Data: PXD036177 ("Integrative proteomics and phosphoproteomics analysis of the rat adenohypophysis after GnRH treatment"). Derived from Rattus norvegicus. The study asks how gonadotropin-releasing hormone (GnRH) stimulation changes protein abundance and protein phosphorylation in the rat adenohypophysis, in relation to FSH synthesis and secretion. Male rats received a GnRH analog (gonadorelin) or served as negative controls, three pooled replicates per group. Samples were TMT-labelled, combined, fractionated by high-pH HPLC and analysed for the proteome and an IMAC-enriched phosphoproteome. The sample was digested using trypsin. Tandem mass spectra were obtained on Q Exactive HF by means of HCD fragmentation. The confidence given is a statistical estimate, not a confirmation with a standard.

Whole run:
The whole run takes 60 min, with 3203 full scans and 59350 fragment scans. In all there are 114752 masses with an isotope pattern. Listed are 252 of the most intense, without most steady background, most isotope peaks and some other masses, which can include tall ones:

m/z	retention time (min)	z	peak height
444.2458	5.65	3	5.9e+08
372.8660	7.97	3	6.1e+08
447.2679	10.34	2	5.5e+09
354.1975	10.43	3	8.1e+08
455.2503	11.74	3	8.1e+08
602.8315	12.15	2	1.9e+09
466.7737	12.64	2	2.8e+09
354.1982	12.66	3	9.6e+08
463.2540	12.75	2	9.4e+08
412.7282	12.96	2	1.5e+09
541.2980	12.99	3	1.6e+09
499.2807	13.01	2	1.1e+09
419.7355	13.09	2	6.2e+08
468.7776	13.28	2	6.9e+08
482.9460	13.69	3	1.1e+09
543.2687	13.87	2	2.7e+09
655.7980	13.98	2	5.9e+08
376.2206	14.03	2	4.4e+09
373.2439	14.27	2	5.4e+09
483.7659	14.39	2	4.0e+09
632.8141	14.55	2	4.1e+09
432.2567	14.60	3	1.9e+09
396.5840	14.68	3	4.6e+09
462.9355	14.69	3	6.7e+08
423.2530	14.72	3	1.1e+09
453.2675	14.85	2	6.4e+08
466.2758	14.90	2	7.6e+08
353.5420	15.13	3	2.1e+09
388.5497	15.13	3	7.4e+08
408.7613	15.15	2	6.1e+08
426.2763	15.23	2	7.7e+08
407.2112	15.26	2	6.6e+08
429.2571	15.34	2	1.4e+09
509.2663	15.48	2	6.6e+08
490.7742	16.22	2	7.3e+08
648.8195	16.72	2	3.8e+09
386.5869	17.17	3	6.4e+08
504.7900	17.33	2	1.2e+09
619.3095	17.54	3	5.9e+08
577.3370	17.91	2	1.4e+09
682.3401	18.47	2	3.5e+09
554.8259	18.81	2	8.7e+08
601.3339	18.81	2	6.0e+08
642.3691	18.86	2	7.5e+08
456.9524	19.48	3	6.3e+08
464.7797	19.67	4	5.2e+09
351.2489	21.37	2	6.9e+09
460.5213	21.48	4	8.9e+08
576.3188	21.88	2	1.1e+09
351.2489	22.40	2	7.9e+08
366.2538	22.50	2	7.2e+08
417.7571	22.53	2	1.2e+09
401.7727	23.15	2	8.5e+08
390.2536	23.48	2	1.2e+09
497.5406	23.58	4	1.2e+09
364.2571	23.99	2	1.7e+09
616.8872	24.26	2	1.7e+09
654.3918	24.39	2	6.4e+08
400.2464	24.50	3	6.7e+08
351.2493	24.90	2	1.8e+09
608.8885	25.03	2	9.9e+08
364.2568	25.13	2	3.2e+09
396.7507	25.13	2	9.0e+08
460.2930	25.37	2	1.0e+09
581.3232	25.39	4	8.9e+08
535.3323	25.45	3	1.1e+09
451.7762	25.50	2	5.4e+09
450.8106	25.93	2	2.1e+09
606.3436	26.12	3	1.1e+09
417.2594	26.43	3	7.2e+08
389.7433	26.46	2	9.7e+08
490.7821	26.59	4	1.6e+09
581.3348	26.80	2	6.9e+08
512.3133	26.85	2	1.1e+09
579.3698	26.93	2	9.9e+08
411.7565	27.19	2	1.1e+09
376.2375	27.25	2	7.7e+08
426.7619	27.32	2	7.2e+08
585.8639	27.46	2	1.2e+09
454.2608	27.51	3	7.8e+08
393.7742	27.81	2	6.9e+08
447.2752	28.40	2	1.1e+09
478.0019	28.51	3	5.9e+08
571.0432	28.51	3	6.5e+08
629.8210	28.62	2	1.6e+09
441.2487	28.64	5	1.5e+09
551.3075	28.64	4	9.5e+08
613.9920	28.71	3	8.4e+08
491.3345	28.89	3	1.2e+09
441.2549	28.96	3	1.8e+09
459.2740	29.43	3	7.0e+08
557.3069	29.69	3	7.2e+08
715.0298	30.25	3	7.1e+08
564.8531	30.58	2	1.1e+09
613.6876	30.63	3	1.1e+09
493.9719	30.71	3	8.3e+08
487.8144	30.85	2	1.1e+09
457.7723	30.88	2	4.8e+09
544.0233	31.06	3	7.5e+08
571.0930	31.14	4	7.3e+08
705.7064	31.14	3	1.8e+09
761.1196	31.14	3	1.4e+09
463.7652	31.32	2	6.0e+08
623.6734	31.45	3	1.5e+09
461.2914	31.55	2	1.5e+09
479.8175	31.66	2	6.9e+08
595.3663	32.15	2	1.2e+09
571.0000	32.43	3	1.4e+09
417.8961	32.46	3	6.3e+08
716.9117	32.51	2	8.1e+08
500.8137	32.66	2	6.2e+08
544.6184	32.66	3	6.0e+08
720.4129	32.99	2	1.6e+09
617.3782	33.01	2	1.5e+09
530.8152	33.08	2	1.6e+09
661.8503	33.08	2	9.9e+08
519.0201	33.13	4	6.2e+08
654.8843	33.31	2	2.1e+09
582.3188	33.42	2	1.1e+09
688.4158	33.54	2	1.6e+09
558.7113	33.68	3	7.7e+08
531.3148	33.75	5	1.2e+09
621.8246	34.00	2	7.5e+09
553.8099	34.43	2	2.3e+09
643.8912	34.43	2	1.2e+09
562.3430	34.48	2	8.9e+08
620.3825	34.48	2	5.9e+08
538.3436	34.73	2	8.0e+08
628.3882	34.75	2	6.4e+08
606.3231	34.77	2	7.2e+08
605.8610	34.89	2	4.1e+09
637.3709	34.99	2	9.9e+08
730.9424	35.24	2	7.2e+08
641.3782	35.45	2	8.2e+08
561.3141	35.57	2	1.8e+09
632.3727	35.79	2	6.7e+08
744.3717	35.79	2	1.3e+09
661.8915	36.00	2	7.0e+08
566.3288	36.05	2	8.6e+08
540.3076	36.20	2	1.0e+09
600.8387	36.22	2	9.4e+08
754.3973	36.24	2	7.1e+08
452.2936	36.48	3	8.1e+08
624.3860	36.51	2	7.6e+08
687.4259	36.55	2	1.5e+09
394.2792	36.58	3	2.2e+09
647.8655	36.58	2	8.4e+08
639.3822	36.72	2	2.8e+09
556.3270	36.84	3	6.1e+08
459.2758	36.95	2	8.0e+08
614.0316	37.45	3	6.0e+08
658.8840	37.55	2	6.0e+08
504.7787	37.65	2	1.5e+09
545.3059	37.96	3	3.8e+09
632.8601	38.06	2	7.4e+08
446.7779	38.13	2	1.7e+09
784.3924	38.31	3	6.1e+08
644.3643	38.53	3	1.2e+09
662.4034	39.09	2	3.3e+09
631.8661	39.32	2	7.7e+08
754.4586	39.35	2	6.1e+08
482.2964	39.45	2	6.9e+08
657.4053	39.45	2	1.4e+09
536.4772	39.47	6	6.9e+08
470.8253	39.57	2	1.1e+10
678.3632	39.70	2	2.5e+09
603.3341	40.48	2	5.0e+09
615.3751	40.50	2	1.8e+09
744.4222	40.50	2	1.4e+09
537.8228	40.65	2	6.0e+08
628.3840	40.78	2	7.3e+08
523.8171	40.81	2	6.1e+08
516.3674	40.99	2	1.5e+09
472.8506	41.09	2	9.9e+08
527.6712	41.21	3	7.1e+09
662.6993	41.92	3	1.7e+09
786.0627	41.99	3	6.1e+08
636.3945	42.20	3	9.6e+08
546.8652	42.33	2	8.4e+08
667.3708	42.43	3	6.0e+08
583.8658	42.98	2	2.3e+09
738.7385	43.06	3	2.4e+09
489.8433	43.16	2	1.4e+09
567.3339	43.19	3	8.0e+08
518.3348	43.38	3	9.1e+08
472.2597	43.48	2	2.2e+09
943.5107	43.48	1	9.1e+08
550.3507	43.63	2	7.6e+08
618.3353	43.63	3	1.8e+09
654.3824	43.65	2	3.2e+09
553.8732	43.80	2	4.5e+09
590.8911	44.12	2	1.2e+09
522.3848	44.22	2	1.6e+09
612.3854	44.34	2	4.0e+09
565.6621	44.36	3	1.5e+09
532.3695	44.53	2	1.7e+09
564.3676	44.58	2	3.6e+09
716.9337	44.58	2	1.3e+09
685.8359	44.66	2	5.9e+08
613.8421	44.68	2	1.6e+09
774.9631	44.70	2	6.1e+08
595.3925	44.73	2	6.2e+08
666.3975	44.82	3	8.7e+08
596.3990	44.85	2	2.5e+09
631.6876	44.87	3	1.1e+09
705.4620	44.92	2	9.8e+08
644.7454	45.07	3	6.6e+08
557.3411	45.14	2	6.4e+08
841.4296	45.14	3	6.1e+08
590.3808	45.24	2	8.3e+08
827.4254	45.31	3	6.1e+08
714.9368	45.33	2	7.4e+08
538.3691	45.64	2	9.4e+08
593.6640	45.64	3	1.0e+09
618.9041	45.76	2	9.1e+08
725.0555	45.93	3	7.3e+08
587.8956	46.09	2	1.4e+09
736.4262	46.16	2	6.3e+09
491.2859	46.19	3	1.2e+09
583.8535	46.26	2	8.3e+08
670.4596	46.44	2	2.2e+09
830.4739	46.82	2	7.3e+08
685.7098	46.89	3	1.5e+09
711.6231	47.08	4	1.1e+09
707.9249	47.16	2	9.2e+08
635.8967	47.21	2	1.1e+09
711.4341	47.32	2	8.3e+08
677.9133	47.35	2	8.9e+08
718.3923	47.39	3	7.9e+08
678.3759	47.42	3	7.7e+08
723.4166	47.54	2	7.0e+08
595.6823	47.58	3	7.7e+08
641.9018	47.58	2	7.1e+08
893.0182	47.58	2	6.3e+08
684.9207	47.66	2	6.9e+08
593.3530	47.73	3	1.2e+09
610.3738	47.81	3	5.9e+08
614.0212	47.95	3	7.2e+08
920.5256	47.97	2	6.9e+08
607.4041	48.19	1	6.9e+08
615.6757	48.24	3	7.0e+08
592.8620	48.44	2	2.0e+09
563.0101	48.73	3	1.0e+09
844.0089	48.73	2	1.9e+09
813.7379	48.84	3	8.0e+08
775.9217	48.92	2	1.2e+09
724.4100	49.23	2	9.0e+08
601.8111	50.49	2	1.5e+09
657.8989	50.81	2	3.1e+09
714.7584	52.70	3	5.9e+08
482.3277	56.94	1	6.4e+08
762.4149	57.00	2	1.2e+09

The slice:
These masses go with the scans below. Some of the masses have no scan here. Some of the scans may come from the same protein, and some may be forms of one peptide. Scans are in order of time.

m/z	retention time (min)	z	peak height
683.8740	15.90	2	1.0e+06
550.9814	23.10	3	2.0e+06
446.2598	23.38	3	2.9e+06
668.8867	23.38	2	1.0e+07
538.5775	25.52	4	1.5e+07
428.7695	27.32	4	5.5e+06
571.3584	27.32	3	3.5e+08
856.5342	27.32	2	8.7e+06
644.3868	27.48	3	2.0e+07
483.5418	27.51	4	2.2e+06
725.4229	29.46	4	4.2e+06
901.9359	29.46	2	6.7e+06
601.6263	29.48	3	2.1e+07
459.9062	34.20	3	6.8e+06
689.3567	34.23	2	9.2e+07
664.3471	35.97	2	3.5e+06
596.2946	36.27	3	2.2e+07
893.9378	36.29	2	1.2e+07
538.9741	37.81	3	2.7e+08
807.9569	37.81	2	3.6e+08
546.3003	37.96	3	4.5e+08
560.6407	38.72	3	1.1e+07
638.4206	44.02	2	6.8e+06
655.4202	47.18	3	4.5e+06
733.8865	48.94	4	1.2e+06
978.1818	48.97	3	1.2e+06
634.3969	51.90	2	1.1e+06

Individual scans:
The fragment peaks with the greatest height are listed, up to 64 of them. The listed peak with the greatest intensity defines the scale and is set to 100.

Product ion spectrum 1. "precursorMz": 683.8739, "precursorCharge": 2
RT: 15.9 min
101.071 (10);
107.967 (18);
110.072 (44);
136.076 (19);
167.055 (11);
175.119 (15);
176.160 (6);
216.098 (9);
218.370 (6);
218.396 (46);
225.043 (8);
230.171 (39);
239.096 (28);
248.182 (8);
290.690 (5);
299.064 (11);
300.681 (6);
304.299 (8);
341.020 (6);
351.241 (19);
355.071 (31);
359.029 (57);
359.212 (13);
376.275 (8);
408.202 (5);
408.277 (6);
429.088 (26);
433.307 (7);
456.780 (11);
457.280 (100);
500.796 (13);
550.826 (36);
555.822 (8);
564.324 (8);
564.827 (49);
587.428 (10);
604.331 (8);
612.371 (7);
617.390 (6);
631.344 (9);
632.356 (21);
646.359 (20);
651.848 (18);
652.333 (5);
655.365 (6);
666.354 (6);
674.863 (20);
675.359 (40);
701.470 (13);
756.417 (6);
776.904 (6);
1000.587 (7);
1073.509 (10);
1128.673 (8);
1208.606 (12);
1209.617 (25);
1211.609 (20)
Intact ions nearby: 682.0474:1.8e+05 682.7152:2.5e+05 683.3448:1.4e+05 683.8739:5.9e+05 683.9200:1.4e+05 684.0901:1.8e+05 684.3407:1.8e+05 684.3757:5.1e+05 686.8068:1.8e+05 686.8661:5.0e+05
Proposed peptides: not identified

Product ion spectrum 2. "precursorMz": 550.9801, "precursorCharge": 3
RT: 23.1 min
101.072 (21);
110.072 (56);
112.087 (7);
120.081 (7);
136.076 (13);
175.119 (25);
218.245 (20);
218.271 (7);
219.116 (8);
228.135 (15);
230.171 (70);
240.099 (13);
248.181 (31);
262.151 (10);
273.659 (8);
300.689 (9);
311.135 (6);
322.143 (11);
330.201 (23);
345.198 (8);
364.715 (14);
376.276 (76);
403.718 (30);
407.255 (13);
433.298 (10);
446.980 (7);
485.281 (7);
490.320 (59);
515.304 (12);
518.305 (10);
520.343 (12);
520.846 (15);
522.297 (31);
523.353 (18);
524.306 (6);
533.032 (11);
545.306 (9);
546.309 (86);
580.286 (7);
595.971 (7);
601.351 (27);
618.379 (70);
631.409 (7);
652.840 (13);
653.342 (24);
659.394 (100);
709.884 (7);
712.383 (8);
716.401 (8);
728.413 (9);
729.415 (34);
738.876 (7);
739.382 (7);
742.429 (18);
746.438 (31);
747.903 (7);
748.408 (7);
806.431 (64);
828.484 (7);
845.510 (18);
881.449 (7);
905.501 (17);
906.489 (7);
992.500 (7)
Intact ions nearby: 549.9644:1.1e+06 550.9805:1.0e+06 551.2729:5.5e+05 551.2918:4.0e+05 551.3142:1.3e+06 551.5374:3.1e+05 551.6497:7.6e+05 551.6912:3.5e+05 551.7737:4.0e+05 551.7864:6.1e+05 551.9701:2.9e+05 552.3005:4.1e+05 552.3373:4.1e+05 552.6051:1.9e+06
Proposed peptides:
1. (+229.16)-TSQLM(+15.99)VQQNK(+229.16)	0.99
Peak labels: 101.072 is immonium Q, 228.135 is internal VQ, 230.171 is whole tag, 376.276 is y1, 490.320 is y2, 545.306 is precursor-NH3 3+, 546.309 is b3, 601.351 is y3-NH3, 618.379 is y3, 659.394 is b4, 729.415 is y4-NH3, 742.429 is b5-CH4SO, 746.438 is y4, 806.431 is b5, 828.484 is y5-NH3, 845.510 is y5, 905.501 is b6

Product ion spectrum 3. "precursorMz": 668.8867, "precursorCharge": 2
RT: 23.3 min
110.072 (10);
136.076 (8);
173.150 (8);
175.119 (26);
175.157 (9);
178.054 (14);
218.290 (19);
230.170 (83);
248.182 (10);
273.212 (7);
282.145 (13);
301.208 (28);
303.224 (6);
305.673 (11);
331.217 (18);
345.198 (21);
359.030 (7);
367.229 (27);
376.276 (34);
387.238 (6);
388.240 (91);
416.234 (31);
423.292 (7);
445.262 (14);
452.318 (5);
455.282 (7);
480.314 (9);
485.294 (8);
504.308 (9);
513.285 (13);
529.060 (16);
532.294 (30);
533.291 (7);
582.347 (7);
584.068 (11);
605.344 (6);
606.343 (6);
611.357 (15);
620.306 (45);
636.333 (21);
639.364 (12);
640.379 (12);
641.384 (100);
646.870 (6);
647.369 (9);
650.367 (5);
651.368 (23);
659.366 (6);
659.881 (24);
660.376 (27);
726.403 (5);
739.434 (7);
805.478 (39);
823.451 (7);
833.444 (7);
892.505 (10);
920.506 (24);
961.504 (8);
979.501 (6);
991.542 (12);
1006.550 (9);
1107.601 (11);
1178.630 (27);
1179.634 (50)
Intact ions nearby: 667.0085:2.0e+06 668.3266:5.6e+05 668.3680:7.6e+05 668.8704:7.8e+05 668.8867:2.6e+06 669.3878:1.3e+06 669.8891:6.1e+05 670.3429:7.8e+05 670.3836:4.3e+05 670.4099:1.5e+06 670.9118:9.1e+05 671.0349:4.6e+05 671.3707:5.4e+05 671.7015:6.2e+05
Proposed peptides:
1. (+229.16)-TNSPGFQK(+229.16)	0.99
Peak labels: 230.170 is whole tag, 303.224 is a1, 331.217 is b1, 376.276 is y1, 445.262 is b2, 504.308 is a3, 532.294 is b3, 659.881 is precursor-H2O 2+, 660.376 is precursor-NH3 2+, 805.478 is y5, 833.444 is b6, 892.505 is y6, 961.504 is b7, 1006.550 is y7
Apparently also in the isolation window: (+229.16)-DAPPPPPPYR [z=2] - 175.119 is y1, 416.234 is b2, 513.285 is b3, 823.451 is y7, 920.506 is y8, 991.542 is y9

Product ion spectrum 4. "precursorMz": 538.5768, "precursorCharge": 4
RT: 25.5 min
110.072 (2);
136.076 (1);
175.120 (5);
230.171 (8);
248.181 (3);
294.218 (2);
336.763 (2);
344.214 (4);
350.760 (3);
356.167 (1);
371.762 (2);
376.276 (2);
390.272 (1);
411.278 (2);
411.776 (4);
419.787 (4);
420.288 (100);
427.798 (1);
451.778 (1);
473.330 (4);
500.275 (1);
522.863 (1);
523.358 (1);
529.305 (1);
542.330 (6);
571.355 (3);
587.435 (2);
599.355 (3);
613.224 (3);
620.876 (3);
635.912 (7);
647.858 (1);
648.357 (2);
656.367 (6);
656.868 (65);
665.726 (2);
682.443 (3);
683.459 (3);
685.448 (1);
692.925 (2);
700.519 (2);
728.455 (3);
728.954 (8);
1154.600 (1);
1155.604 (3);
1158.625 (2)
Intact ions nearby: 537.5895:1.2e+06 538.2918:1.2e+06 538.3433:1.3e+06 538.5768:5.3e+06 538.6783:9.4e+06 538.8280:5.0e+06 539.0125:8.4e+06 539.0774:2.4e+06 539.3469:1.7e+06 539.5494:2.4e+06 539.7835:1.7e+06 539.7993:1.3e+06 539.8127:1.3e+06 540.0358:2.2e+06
Proposed peptides:
1. (+229.16)-K(+229.16)LPGGGDNDPPLK(+229.16)R	0.99
Peak labels: 175.120 is y1, 230.171 is whole tag, 294.218 is b1 2+, 350.760 is b2 2+, 371.762 is y4 2+, 411.776 is y5-NH3 2+, 420.288 is y5 2+, 427.798 is b4 2+, 542.330 is b7 2+, 587.435 is b1, 599.355 is b8 2+, 647.858 is b9-H2O 2+, 648.357 is b9-NH3 2+, 656.868 is b9 2+, 700.519 is b2

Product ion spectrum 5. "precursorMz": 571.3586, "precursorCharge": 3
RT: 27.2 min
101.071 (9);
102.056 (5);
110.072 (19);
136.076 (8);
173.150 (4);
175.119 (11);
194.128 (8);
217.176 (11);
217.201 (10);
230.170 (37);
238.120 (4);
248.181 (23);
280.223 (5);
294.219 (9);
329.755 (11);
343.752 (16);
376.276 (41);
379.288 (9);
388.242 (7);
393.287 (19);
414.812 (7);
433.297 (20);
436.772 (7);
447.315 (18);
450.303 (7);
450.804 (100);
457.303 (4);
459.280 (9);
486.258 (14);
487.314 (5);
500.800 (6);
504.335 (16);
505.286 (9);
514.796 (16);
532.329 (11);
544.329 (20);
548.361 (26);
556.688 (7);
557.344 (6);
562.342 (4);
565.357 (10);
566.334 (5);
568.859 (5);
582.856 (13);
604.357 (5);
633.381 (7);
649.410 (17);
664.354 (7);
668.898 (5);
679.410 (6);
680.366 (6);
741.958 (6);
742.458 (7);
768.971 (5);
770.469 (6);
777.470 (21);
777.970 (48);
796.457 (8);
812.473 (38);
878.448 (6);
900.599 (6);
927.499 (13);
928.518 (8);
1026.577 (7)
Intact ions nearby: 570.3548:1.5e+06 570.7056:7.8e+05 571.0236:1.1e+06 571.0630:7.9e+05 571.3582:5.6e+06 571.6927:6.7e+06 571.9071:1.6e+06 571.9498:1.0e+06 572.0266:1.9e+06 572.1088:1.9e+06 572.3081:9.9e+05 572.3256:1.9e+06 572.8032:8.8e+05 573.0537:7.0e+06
Proposed peptides:
1. (+229.16)-K(+229.16)VVDYTTAK(+229.16)	0.99
Peak labels: 136.076 is immonium Y, 230.170 is whole tag, 294.219 is b1 2+, 343.752 is b2 2+, 376.276 is y1, 393.287 is b3 2+, 447.315 is y2, 450.804 is b4 2+, 532.329 is b5 2+, 548.361 is y3, 565.357 is precursor-H2O 3+, 582.856 is b6 2+, 633.381 is b7 2+, 649.410 is y4, 668.898 is b8 2+, 812.473 is y5, 900.599 is b4, 927.499 is y6, 1026.577 is y7

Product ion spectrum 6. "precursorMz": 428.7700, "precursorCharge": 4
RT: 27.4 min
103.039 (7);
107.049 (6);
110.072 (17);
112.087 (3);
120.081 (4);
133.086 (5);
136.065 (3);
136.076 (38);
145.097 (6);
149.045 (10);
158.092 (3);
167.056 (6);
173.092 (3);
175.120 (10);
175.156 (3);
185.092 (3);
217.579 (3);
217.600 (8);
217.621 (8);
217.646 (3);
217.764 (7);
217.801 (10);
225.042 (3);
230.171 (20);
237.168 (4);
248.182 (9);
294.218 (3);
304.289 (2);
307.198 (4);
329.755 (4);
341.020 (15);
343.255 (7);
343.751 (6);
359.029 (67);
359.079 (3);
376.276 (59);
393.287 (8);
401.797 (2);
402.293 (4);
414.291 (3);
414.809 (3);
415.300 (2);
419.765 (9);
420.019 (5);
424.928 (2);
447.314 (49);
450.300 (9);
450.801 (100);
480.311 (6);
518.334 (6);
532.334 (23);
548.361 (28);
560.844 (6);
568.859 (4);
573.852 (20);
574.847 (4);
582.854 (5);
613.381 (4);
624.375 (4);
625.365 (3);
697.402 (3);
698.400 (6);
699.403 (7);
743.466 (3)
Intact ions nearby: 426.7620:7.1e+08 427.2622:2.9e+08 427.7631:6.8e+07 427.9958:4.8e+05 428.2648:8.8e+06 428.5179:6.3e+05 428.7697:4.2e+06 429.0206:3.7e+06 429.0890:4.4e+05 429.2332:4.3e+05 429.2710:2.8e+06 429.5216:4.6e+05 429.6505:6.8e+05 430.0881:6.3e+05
The same neutral mass as scan 5, at another charge and at about the same time. Recurring here: that scan's b2 2+, b3 2+, b4 2+, b5 2+, b6 2+, y1, y2 and y3.
Proposed peptides:
1. (+229.16)-K(+229.16)VVDYTTAK(+229.16)	0.99
Peak labels: 136.076 is immonium Y, 145.097 is internal TA-CO, 173.092 is internal TA, 230.171 is whole tag, 294.218 is b1 2+, 343.751 is b2 2+, 376.276 is y1, 393.287 is b3 2+, 447.314 is y2, 450.801 is b4 2+, 532.334 is b5 2+, 548.361 is y3, 573.852 is b6-H2O 2+, 582.854 is b6 2+, 624.375 is b7-H2O 2+

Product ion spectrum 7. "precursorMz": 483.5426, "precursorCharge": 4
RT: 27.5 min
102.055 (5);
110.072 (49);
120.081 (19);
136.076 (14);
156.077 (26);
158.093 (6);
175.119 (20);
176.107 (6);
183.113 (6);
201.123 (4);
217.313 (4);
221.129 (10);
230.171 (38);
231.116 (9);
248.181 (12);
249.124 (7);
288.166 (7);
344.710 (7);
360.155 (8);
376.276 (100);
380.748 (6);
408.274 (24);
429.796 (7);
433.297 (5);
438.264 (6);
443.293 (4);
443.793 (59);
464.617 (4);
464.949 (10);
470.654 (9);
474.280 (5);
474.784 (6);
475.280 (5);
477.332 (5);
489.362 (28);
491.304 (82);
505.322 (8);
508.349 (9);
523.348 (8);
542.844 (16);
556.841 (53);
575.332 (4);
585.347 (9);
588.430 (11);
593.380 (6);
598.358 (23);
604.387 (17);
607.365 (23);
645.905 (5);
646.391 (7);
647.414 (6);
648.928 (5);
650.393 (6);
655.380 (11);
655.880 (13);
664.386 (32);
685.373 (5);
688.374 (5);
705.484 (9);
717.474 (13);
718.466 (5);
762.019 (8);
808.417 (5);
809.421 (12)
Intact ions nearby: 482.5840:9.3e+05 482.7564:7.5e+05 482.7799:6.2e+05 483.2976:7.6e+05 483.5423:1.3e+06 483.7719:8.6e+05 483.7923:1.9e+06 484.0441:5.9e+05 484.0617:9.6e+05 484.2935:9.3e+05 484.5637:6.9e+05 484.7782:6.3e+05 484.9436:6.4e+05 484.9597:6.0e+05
Proposed peptides:
1. (+229.16)-K(+229.16)VEAPETNIDK(+229.16)	0.99
Peak labels: 102.055 is immonium E, 230.171 is whole tag, 376.276 is y1, 408.274 is b3 2+, 443.793 is b4 2+, 474.280 is y2-NH3, 491.304 is y2, 556.841 is b6 2+, 598.358 is b7-H2O 2+, 604.387 is y3, 607.365 is b7 2+, 655.380 is b8-H2O 2+, 655.880 is b8-H2O 2+ isotope, 664.386 is b8 2+

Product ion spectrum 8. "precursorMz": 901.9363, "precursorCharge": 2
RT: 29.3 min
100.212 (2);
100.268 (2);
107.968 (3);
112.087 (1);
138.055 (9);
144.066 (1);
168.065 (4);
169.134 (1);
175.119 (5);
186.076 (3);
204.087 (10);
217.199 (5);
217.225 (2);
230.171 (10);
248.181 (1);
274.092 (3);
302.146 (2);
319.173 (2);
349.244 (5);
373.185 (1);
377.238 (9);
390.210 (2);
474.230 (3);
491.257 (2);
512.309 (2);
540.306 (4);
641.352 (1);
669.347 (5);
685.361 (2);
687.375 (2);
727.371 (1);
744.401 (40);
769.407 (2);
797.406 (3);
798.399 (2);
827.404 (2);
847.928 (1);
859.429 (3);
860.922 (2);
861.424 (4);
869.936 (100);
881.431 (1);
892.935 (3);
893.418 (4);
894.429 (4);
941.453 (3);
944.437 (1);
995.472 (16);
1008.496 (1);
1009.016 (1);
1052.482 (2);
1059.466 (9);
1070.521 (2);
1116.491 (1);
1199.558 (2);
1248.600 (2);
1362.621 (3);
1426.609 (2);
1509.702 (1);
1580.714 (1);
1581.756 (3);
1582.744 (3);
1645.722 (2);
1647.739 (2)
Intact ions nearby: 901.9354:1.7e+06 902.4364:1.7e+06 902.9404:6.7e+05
Proposed peptides:
1. (+229.16)-FYEQM(+15.99)N(+0.98)GPVTAGSR	0.99
Peak labels: 112.087 is immonium R-NH3, 175.119 is y1, 230.171 is whole tag, 302.146 is y3-NH3, 319.173 is y3, 349.244 is a1, 373.185 is y4-NH3, 377.238 is b1, 390.210 is y4, 474.230 is y5-NH3, 491.257 is y5, 512.309 is a2, 540.306 is b2, 641.352 is a3, 669.347 is b3, 687.375 is y7, 727.371 is y8-NH3, 744.401 is y8, 769.407 is a4, 797.406 is b4, 859.429 is y9, 869.936 is precursor-CH4SO 2+, 892.935 is precursor-H2O 2+, 893.418 is precursor-NH3 2+, 944.437 is b5, 995.472 is b6-CH4SO, 1059.466 is b6, 1070.521 is y11-CH4SO, 1116.491 is b7

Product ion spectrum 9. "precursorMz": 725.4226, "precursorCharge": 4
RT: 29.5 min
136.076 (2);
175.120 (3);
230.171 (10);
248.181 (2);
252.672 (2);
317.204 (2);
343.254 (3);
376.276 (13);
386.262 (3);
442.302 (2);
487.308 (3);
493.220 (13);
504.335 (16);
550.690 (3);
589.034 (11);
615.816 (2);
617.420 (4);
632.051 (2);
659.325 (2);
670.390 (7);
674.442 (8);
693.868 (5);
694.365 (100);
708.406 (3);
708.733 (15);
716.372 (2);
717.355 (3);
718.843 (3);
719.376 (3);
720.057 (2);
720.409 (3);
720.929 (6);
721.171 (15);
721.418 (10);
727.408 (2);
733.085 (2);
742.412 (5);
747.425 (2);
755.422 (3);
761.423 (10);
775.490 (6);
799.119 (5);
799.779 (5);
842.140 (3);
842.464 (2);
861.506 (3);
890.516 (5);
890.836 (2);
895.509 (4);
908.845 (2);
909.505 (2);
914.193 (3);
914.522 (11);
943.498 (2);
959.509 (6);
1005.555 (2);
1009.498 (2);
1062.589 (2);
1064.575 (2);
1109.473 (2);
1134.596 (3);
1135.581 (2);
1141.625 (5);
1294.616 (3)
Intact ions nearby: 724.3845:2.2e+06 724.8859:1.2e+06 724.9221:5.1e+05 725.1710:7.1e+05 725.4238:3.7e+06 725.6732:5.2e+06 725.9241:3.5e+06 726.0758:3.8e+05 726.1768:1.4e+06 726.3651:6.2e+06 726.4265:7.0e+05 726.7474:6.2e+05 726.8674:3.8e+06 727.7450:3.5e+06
Proposed peptides:
1. (+229.16)-SPK(+229.16)PVK(+229.16)PVEDEDDTGLQK(+229.16)	0.99
Peak labels: 230.171 is whole tag, 252.672 is y2 2+, 317.204 is b1, 376.276 is y1, 386.262 is b3 2+, 442.302 is b6 3+, 487.308 is y2-NH3, 504.335 is y2, 550.690 is b9 3+, 589.034 is b10 3+, 617.420 is y3, 632.051 is b11 3+, 670.390 is b12 3+, 674.442 is y4, 708.733 is b13 3+, 720.929 is precursor-H2O 4+, 721.171 is precursor-NH3 4+, 721.418 is precursor-NH3 4+ isotope, 742.412 is b14 3+, 761.423 is b15 3+, 775.490 is y5, 799.119 is b16 3+, 861.506 is y17 3+, 890.516 is y6, 1005.555 is y7, 1062.589 is b13 2+, 1064.575 is y15 2+, 1134.596 is y8, 1141.625 is b15 2+
Apparently also in the isolation window: (+229.16)-LGM(+15.99)LSPDGTC(+57.02)R [z=2] - 175.120 is y1, 493.220 is y4, 747.425 is b5, 959.509 is b7, 1109.473 is y10

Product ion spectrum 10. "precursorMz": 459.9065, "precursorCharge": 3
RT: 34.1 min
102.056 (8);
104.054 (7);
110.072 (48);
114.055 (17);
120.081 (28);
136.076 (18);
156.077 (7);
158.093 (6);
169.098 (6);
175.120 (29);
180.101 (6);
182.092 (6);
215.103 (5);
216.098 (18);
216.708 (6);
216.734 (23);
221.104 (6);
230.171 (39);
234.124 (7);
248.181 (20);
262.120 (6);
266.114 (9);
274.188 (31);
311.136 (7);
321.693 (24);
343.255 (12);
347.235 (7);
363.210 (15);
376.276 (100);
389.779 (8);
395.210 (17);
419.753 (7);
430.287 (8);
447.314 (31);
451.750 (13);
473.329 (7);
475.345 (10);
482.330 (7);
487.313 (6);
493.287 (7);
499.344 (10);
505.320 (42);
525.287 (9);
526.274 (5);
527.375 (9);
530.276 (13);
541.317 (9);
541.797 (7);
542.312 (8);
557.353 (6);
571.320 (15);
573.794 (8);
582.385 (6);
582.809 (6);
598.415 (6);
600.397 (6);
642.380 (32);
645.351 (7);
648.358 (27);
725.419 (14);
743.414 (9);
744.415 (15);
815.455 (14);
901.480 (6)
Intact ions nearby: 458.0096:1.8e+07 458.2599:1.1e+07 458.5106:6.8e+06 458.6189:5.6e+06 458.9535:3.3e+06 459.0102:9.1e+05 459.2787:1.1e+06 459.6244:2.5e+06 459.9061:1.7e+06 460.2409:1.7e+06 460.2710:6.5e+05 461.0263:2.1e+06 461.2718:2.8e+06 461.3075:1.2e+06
Proposed peptides:
1. (+42.01)-ATNFLM(+15.99)HEK(+229.16)	0.99
Peak labels: 102.056 is immonium E, 104.054 is immonium M, 110.072 is immonium H, 114.055 is b1, 120.081 is immonium F, 215.103 is b2, 230.171 is whole tag, 311.136 is b3-H2O, 321.693 is y3 2+, 363.210 is y4-CH4SO 2+, 376.276 is y1, 395.210 is y4 2+, 419.753 is y5-CH4SO 2+, 451.750 is y5 2+, 487.313 is y2-H2O, 493.287 is y6-CH4SO 2+, 505.320 is y2, 525.287 is y6 2+, 573.794 is y7-NH3 2+, 642.380 is y3, 725.419 is y4-CH4SO

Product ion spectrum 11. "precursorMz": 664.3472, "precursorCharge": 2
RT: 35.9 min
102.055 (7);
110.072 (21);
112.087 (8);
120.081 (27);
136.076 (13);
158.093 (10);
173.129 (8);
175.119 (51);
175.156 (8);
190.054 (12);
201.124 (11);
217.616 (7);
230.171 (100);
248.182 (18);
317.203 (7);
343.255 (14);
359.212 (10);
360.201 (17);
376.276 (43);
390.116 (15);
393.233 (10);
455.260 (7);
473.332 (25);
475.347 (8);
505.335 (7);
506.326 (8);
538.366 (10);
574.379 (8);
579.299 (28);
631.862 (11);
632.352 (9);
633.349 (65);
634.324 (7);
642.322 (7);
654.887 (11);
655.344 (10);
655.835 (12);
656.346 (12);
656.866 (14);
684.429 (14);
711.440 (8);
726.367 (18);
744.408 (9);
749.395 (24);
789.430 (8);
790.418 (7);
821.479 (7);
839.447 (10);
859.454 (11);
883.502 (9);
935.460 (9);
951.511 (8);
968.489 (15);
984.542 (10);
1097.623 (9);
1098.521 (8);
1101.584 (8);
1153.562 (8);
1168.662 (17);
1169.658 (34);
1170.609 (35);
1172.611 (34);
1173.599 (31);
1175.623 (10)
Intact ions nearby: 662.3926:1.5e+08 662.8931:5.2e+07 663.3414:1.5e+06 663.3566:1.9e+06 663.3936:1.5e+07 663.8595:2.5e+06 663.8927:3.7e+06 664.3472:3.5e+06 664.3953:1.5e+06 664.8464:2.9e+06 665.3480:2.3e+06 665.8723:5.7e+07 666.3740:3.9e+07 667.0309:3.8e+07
Proposed peptides:
1. (+229.16)-YADFIEANR	0.99
Peak labels: 102.055 is immonium E, 112.087 is immonium R-NH3, 120.081 is immonium F, 136.076 is immonium Y, 158.093 is y1-NH3, 175.119 is y1, 230.171 is whole tag, 360.201 is y3, 393.233 is b1, 579.299 is b3, 655.344 is precursor-H2O 2+, 655.835 is precursor-NH3 2+, 726.367 is b4, 749.395 is y6, 839.447 is b5, 935.460 is y8, 968.489 is b6

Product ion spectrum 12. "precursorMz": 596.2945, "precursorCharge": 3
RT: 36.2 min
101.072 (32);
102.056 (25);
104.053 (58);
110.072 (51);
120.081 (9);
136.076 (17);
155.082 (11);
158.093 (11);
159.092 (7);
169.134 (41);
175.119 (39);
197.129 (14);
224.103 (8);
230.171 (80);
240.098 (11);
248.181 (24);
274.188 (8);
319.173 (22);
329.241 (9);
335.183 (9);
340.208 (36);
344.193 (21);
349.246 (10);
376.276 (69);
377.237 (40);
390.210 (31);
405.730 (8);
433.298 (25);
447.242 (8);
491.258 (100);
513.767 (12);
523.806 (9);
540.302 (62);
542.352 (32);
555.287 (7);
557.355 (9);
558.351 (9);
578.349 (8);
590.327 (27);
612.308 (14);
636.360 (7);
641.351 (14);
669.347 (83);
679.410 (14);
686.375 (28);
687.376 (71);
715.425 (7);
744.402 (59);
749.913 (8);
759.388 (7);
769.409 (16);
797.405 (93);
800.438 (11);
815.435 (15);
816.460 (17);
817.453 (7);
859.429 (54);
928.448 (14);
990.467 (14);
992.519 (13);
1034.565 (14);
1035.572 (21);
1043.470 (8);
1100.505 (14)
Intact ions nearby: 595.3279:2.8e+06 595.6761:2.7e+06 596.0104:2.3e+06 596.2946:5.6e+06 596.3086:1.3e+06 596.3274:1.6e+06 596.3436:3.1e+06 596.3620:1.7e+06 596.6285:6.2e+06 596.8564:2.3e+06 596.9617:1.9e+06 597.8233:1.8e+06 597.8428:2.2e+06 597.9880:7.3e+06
Against scan 8, the neutral mass is about 16.00 Da lighter. Recurring here: that scan's b4, y1, y3, y4, y5, y7, y8 and y9. Shifted by that mass: scan 8's b5 to 928.448, b6 to 1043.470, b7 to 1100.505.
Proposed peptides:
1. (+229.16)-FYEQMN(+0.98)GPVTAGSR	0.99
Peak labels: 101.072 is immonium Q, 102.056 is immonium E, 104.053 is immonium M, 120.081 is immonium F, 136.076 is immonium Y, 155.082 is internal GP, 158.093 is y1-NH3, 169.134 is internal PV-CO, 175.119 is y1, 197.129 is internal PV, 230.171 is whole tag, 319.173 is y3, 344.193 is y7 2+, 349.246 is a1, 377.237 is b1, 390.210 is y4, 491.258 is y5, 540.302 is b2, 590.327 is y6, 641.351 is a3, 669.347 is b3, 687.376 is y7, 744.402 is y8, 769.409 is a4, 797.405 is b4, 859.429 is y9, 928.448 is b5, 990.467 is y10, 1043.470 is b6, 1100.505 is b7

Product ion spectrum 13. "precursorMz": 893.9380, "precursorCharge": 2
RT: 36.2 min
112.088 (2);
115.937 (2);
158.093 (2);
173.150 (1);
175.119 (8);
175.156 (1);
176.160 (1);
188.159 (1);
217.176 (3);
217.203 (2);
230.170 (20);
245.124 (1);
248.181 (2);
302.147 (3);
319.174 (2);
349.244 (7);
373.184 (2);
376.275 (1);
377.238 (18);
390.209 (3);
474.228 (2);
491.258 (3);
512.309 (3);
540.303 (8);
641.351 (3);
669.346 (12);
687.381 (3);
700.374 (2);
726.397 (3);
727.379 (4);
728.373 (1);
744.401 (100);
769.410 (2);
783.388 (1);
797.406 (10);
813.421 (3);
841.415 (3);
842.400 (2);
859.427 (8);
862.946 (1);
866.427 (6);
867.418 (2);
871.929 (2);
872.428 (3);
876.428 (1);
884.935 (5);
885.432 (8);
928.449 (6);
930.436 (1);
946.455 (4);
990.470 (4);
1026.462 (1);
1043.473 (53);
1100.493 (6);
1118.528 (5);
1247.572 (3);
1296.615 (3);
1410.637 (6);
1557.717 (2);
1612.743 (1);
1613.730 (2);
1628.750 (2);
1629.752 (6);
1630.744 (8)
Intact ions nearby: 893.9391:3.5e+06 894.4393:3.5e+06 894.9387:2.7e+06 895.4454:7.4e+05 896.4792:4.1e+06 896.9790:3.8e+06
Same neutral mass as scan 12, at another charge and at about the same time. The peaks in common include scan 12's y1, y3, y4, y5, y7, y8, y9 and y10.
Proposed peptides:
1. (+229.16)-FYEQMN(+0.98)GPVTAGSR	0.99
Peak labels: 112.088 is immonium R-NH3, 158.093 is y1-NH3, 175.119 is y1, 230.170 is whole tag, 245.124 is y2-NH3, 302.147 is y3-NH3, 319.174 is y3, 349.244 is a1, 373.184 is y4-NH3, 377.238 is b1, 390.209 is y4, 474.228 is y5-NH3, 491.258 is y5, 512.309 is a2, 540.303 is b2, 641.351 is a3, 669.346 is b3, 687.381 is y7, 726.397 is y8-H2O, 727.379 is y8-NH3, 744.401 is y8, 769.410 is a4, 797.406 is b4, 841.415 is y9-H2O, 842.400 is y9-NH3, 859.427 is y9, 884.935 is precursor-H2O 2+, 885.432 is precursor-NH3 2+, 928.449 is b5, 990.470 is y10, 1043.473 is b6, 1100.493 is b7, 1118.528 is y11, 1247.572 is y12, 1296.615 is b9, 1410.637 is y13, 1612.743 is b13

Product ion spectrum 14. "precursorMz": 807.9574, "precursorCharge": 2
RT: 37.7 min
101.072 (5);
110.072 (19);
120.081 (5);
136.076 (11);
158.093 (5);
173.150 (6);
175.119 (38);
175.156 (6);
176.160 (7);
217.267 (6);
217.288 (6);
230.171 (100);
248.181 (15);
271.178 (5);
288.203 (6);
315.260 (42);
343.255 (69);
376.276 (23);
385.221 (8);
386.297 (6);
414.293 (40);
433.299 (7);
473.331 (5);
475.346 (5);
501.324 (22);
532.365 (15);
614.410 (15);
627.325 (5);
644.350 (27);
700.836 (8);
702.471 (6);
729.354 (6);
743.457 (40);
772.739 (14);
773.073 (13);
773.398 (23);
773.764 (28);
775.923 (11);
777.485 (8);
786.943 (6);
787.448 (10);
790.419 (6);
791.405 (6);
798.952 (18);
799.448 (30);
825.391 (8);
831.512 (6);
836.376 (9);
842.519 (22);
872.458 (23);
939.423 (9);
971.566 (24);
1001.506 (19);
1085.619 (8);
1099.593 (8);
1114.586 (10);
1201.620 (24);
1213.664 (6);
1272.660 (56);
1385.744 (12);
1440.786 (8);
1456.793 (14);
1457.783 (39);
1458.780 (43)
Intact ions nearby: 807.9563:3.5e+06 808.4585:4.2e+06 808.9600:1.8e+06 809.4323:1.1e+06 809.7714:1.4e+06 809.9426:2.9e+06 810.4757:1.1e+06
Proposed peptides:
1. (+229.16)-IASLEVENQNLR	0.99
Peak labels: 101.072 is immonium Q, 158.093 is y1-NH3, 175.119 is y1, 230.171 is whole tag, 271.178 is y2-NH3, 288.203 is y2, 315.260 is a1, 343.255 is b1, 385.221 is y3-NH3, 386.297 is a2, 414.293 is b2, 473.331 is a3, 501.324 is b3, 614.410 is b4, 627.325 is y5-NH3, 644.350 is y5, 743.457 is b5, 773.398 is y6, 798.952 is precursor-H2O 2+, 799.448 is precursor-NH3 2+, 842.519 is b6, 872.458 is y7, 971.566 is b7, 1001.506 is y8, 1114.586 is y9, 1201.620 is y10, 1213.664 is b9, 1272.660 is y11, 1440.786 is b11

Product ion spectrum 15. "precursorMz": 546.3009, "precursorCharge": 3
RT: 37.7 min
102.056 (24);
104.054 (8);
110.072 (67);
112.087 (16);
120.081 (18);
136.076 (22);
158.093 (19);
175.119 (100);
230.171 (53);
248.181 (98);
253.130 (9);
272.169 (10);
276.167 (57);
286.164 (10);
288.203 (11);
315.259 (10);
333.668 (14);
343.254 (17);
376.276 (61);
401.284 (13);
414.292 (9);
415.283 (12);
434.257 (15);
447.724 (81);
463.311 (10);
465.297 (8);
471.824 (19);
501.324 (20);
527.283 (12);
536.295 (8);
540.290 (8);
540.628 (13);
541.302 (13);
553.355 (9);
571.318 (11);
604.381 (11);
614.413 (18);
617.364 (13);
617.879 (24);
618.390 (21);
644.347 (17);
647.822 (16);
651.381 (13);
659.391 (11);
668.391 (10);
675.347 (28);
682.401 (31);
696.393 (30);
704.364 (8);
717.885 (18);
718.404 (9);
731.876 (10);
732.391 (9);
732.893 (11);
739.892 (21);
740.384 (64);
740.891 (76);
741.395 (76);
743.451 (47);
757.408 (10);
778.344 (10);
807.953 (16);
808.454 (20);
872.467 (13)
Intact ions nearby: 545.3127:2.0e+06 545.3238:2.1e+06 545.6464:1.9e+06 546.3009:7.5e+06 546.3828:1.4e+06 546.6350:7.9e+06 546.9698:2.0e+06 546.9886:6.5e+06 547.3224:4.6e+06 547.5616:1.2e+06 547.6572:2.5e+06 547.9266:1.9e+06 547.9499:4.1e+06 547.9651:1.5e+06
Against scan 14, the neutral mass is about 21.98 Da heavier. Shared peaks include scan 14's b1, b2, b3, b4, b5, y1, y2 and y5.
Proposed peptides:
1. (+229.16)-IASLEVENQNLR, carrying a sodium ion in place of a proton (+21.982 Da) at an undetermined site	0.90
Peak labels: 102.056 is immonium E, 112.087 is immonium R-NH3, 158.093 is y1-NH3, 175.119 is y1, 230.171 is whole tag, 288.203 is y2, 315.259 is a1, 343.254 is b1, 414.292 is b2, 447.724 is y7 2+, 501.324 is b3, 540.628 is precursor-NH3 3+, 614.413 is b4, 644.347 is y5, 647.822 is y11 2+, 743.451 is b5, 778.344 is y6-NH3

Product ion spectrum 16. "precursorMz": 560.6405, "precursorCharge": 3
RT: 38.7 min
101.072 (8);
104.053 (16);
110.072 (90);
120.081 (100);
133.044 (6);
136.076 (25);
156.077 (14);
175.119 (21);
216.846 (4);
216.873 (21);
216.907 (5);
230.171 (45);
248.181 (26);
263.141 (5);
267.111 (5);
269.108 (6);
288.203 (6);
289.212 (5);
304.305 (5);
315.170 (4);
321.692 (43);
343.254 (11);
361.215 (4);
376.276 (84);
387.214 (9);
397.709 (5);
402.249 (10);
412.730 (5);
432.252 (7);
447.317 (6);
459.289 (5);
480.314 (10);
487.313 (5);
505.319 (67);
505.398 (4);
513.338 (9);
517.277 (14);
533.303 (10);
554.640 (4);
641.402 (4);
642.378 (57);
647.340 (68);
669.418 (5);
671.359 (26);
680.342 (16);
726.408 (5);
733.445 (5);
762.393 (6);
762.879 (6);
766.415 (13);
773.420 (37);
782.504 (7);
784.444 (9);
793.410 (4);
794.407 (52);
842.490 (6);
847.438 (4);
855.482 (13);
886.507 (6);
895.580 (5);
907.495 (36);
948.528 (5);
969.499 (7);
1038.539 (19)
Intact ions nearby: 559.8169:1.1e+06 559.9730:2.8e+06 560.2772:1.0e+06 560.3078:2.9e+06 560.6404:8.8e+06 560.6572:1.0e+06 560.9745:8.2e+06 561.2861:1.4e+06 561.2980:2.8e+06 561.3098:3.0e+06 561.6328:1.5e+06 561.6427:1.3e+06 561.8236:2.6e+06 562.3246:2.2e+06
Compared with scan 10, this peptide measures about 302.20 Da heavier. Recurring here: scan 10's y1, y2, y3 and y3 2+.
Proposed peptides:
1. (+229.16)-MATNFLMHEK(+229.16)	0.99
Peak labels: 104.053 is immonium M, 110.072 is immonium H, 120.081 is immonium F, 230.171 is whole tag, 267.111 is internal HE, 269.108 is internal MH, 321.692 is y3 2+, 361.215 is b1, 376.276 is y1, 387.214 is y4 2+, 432.252 is b2, 487.313 is y2-H2O, 505.319 is y2, 533.303 is b3, 554.640 is precursor-H2O 3+, 642.378 is y3, 647.340 is b4, 766.415 is a5, 773.420 is y4, 794.407 is b5, 886.507 is y5, 907.495 is b6, 1038.539 is b7

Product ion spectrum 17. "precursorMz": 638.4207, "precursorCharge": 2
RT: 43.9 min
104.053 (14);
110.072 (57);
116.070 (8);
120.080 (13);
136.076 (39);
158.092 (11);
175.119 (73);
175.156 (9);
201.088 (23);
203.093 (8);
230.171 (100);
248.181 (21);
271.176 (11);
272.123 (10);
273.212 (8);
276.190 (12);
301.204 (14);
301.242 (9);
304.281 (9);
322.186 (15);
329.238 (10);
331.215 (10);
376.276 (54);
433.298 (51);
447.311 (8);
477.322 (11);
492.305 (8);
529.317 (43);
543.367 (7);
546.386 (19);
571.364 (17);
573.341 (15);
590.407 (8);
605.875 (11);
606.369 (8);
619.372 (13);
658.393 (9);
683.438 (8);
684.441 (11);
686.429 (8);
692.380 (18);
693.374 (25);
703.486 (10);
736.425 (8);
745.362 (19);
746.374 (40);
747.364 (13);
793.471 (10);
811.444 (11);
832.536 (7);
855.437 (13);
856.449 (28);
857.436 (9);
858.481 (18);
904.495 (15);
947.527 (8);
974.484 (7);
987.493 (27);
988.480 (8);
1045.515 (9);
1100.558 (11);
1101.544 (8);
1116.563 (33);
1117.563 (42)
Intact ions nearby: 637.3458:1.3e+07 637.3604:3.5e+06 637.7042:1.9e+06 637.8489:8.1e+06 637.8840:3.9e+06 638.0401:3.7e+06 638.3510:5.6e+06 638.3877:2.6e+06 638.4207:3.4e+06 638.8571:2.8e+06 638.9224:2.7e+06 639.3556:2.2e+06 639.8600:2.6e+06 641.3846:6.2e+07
Proposed peptides:
1. (+229.16)-TLEILTK(+229.16)	0.80
2. (+229.16)-TLELITK(+229.16)	0.05
The sequence fits with Ile and with Leu.
Peak labels, assuming the first: 230.171 is whole tag, 331.215 is b1, 376.276 is y1, 477.322 is y2, 573.341 is b3, 590.407 is y3, 686.429 is b4, 703.486 is y4, 832.536 is y5

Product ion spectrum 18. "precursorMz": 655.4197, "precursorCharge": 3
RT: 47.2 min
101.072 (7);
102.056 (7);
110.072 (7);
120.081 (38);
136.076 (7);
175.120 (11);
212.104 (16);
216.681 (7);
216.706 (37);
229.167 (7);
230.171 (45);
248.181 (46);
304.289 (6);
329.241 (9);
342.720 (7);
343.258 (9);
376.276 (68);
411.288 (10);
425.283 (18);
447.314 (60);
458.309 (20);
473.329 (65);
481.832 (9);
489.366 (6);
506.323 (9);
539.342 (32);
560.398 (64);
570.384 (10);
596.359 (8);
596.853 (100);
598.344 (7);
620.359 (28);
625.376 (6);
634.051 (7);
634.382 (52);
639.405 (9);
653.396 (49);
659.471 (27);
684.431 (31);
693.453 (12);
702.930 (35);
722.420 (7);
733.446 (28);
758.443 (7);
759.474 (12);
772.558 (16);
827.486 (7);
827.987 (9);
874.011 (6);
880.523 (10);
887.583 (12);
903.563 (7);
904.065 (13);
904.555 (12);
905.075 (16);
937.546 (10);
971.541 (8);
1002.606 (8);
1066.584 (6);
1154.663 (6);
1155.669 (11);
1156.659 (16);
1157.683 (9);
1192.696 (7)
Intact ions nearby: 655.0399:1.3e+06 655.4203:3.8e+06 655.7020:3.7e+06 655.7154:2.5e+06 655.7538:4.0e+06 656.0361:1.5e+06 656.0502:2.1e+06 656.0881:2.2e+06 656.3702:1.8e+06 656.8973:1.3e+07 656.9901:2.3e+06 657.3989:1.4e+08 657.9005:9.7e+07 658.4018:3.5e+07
Proposed peptides:
1. (+229.16)-K(+229.16)YVLDDLVIAK(+229.16)	0.99
Peak labels: 136.076 is immonium Y, 230.171 is whole tag, 376.276 is y1, 425.283 is b3 2+, 447.314 is y2, 481.832 is b4 2+, 539.342 is b5 2+, 560.398 is y3, 596.853 is b6 2+, 653.396 is b7 2+, 659.471 is y4, 702.930 is b8 2+, 759.474 is b9 2+, 772.558 is y5, 887.583 is y6, 1002.606 is y7, 1192.696 is b6
Apparently also in the isolation window: (+229.16)-YLNIFGESQPNPK(+229.16) [z=3] - 473.329 is y2, 620.359 is b3, 684.431 is y4, 733.446 is b4, 1066.584 is b7

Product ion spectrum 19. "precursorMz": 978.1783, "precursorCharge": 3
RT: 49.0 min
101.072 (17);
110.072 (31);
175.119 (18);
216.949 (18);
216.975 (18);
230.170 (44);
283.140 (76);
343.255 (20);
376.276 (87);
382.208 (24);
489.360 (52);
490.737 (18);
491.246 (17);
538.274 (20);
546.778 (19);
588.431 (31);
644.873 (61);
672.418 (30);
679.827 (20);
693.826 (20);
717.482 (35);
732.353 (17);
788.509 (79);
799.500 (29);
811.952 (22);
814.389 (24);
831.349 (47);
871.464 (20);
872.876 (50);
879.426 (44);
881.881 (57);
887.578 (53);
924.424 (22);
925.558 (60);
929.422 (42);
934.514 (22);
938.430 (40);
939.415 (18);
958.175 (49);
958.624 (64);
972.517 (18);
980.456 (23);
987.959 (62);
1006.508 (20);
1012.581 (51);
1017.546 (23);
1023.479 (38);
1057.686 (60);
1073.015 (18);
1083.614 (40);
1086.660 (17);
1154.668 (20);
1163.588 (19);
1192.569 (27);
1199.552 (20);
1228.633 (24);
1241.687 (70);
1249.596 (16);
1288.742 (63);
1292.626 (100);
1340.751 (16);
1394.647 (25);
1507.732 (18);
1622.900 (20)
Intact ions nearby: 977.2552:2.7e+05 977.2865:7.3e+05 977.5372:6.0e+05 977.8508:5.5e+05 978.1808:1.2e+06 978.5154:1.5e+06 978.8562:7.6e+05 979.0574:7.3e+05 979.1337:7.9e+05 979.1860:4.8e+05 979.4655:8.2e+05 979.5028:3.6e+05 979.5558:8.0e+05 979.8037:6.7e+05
Proposed peptides:
1. (+229.16)-LASGFGEDADGHC(+57.02)DTIVAVAEVIK(+229.16)	0.99
Peak labels: 110.072 is immonium H, 230.170 is whole tag, 343.255 is b1, 376.276 is y1, 489.360 is y2, 588.431 is y3, 693.826 is b12 2+, 717.482 is y4, 788.509 is y5, 831.349 is b14 2+, 872.876 is b15-H2O 2+, 881.881 is b15 2+, 887.578 is y6, 929.422 is b16-H2O 2+, 938.430 is b16 2+, 958.624 is y7, 987.959 is b17 2+, 1006.508 is b8, 1023.479 is b18 2+, 1057.686 is y8, 1073.015 is b19 2+, 1192.569 is b10, 1249.596 is b11

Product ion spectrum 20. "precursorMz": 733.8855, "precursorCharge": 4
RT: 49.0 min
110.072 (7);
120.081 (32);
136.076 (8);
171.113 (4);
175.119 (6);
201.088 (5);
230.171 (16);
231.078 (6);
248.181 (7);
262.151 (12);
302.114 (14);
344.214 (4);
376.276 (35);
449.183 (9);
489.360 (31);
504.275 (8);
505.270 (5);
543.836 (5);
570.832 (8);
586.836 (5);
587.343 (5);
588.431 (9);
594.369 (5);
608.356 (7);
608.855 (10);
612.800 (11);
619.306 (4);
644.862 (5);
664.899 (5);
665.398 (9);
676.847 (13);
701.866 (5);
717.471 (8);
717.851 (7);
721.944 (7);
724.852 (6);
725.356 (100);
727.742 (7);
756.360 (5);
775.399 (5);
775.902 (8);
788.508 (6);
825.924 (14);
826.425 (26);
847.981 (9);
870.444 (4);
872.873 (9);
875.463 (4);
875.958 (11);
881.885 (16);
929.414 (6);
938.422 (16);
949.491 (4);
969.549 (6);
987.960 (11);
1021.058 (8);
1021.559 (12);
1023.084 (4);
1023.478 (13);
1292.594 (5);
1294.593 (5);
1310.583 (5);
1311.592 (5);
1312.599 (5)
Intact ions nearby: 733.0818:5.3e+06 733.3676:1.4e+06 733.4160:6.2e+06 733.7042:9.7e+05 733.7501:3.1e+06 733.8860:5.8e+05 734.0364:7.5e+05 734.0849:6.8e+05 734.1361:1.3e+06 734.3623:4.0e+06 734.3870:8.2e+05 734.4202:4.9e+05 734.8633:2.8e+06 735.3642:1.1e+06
Same neutral mass as scan 19, in a different charge state and at about the same time. The peaks in common include that scan's b16 2+, b17 2+, b18 2+, y1, y2, y3, y4 and y5.
Proposed peptides:
1. (+229.16)-LASGFGEDADGHC(+57.02)DTIVAVAEVIK(+229.16)	0.90
Peak labels: 110.072 is immonium H, 120.081 is immonium F, 230.171 is whole tag, 376.276 is y1, 489.360 is y2, 588.431 is y3, 717.471 is y4, 788.508 is y5, 872.873 is b15-H2O 2+, 881.885 is b15 2+, 929.414 is b16-H2O 2+, 938.422 is b16 2+, 987.960 is b17 2+, 1023.478 is b18 2+

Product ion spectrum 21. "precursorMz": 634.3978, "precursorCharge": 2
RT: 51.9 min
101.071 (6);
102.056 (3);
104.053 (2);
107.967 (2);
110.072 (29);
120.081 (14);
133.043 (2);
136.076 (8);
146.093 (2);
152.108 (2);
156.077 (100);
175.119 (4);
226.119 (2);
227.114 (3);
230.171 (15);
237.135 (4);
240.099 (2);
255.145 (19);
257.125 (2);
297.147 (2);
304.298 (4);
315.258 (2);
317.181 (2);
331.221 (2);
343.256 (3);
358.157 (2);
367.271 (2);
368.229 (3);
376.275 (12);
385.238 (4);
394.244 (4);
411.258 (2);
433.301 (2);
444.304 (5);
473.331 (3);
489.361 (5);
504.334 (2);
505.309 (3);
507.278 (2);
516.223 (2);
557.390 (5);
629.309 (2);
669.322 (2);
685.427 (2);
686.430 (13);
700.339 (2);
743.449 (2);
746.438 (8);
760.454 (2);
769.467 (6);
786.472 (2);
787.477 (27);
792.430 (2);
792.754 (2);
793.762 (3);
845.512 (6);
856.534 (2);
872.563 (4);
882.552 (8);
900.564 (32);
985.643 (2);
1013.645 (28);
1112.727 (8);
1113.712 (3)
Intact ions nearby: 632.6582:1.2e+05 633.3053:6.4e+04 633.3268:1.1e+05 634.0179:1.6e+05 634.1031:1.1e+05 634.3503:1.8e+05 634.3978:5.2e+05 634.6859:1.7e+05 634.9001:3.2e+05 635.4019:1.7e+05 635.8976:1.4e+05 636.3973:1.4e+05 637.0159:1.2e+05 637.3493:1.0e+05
Proposed peptides:
1. (+229.16)-TLLETLLVH	0.99
Peak labels: 102.056 is immonium E, 110.072 is immonium H, 156.077 is y1, 230.171 is whole tag, 237.135 is y2-H2O, 255.145 is y2, 331.221 is b1, 368.229 is y3, 444.304 is b2, 557.390 is b3, 686.430 is b4, 769.467 is b5-H2O, 787.477 is b5, 872.563 is a6, 882.552 is b6-H2O, 900.564 is b6, 1013.645 is b7, 1112.727 is b8

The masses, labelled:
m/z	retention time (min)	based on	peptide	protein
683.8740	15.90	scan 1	unlabelled	-
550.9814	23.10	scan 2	(+229.16)-TSQLM(+15.99)VQQNK(+229.16)	Zc3h11a
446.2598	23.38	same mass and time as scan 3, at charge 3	(+229.16)-TNSPGFQK(+229.16)	Rbm26
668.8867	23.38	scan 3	(+229.16)-TNSPGFQK(+229.16)	Rbm26
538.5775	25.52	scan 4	(+229.16)-K(+229.16)LPGGGDNDPPLK(+229.16)R	Zc3h11a
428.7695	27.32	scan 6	(+229.16)-K(+229.16)VVDYTTAK(+229.16)	Rab1A
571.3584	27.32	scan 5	(+229.16)-K(+229.16)VVDYTTAK(+229.16)	Rab1A
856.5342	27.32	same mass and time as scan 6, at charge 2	(+229.16)-K(+229.16)VVDYTTAK(+229.16)	Rab1A
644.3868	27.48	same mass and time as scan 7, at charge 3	(+229.16)-K(+229.16)VEAPETNIDK(+229.16)	Zc3h11a
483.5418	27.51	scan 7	(+229.16)-K(+229.16)VEAPETNIDK(+229.16)	Zc3h11a
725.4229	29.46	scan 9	(+229.16)-SPK(+229.16)PVK(+229.16)PVEDEDDTGLQK(+229.16)	Pcdh1
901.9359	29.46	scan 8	(+229.16)-FYEQM(+15.99)N(+0.98)GPVTAGSR	Pycr3
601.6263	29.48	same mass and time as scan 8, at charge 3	(+229.16)-FYEQM(+15.99)N(+0.98)GPVTAGSR	Pycr3
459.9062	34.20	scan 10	(+42.01)-ATNFLM(+15.99)HEK(+229.16)	Pycr3
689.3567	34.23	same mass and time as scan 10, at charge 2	(+42.01)-ATNFLM(+15.99)HEK(+229.16)	Pycr3
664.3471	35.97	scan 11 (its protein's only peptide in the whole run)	(+229.16)-YADFIEANR	Arhgap21 (rests on one peptide)
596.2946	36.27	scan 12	(+229.16)-FYEQMN(+0.98)GPVTAGSR	Pycr3
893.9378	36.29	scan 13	(+229.16)-FYEQMN(+0.98)GPVTAGSR	Pycr3
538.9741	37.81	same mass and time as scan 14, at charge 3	(+229.16)-IASLEVENQNLR	Pycr3
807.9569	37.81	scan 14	(+229.16)-IASLEVENQNLR	Pycr3
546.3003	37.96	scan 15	(+229.16)-IASLEVENQNLR + a sodium ion in place of a proton (+21.982 Da) (site open)	Pycr3
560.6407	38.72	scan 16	(+229.16)-MATNFLMHEK(+229.16)	Pycr3
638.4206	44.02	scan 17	(+229.16)-TLEILTK(+229.16) (I or L uncertain)	Rbm26
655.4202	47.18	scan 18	(+229.16)-K(+229.16)YVLDDLVIAK(+229.16)	Exoc3
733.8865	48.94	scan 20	(+229.16)-LASGFGEDADGHC(+57.02)DTIVAVAEVIK(+229.16)	Exoc3
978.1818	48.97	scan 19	(+229.16)-LASGFGEDADGHC(+57.02)DTIVAVAEVIK(+229.16)	Exoc3
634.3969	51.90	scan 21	(+229.16)-TLLETLLVH	Pcdh1

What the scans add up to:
- Scans 2, 4 and 7: 3 peptides of C3H1-type domain-containing protein (Zc3h11a, A0ABK0LL44). These scans cover residues 129-138, 301-314 and 323-333 of its 807 residues.
- Scans 3 and 17: 2 peptides of RNA binding motif protein 26 (Rbm26, D3ZRC3). These scans cover residues 526-533 and 786-792 of its 1017 residues.
- Scans 8, 10, 12, 13, 14, 15 and 16: 4 peptides of Pyrroline-5-carboxylate reductase 3 (Pycr3, A0A8I5Y6S6). These scans cover residues 274-283, 298-311 and 357-368 of its 554 residues.
- Scans 9 and 21: 2 peptides of Protocadherin 1 (Pcdh1, A0A8I5XVV3). These scans cover residues 813-821 and 911-928 of its 1231 residues.
- Scans 18, 19 and 20: 2 peptides of Exocyst complex component 3 (Exoc3, Q62825). These scans cover residues 294-304 and 654-677 of its 755 residues.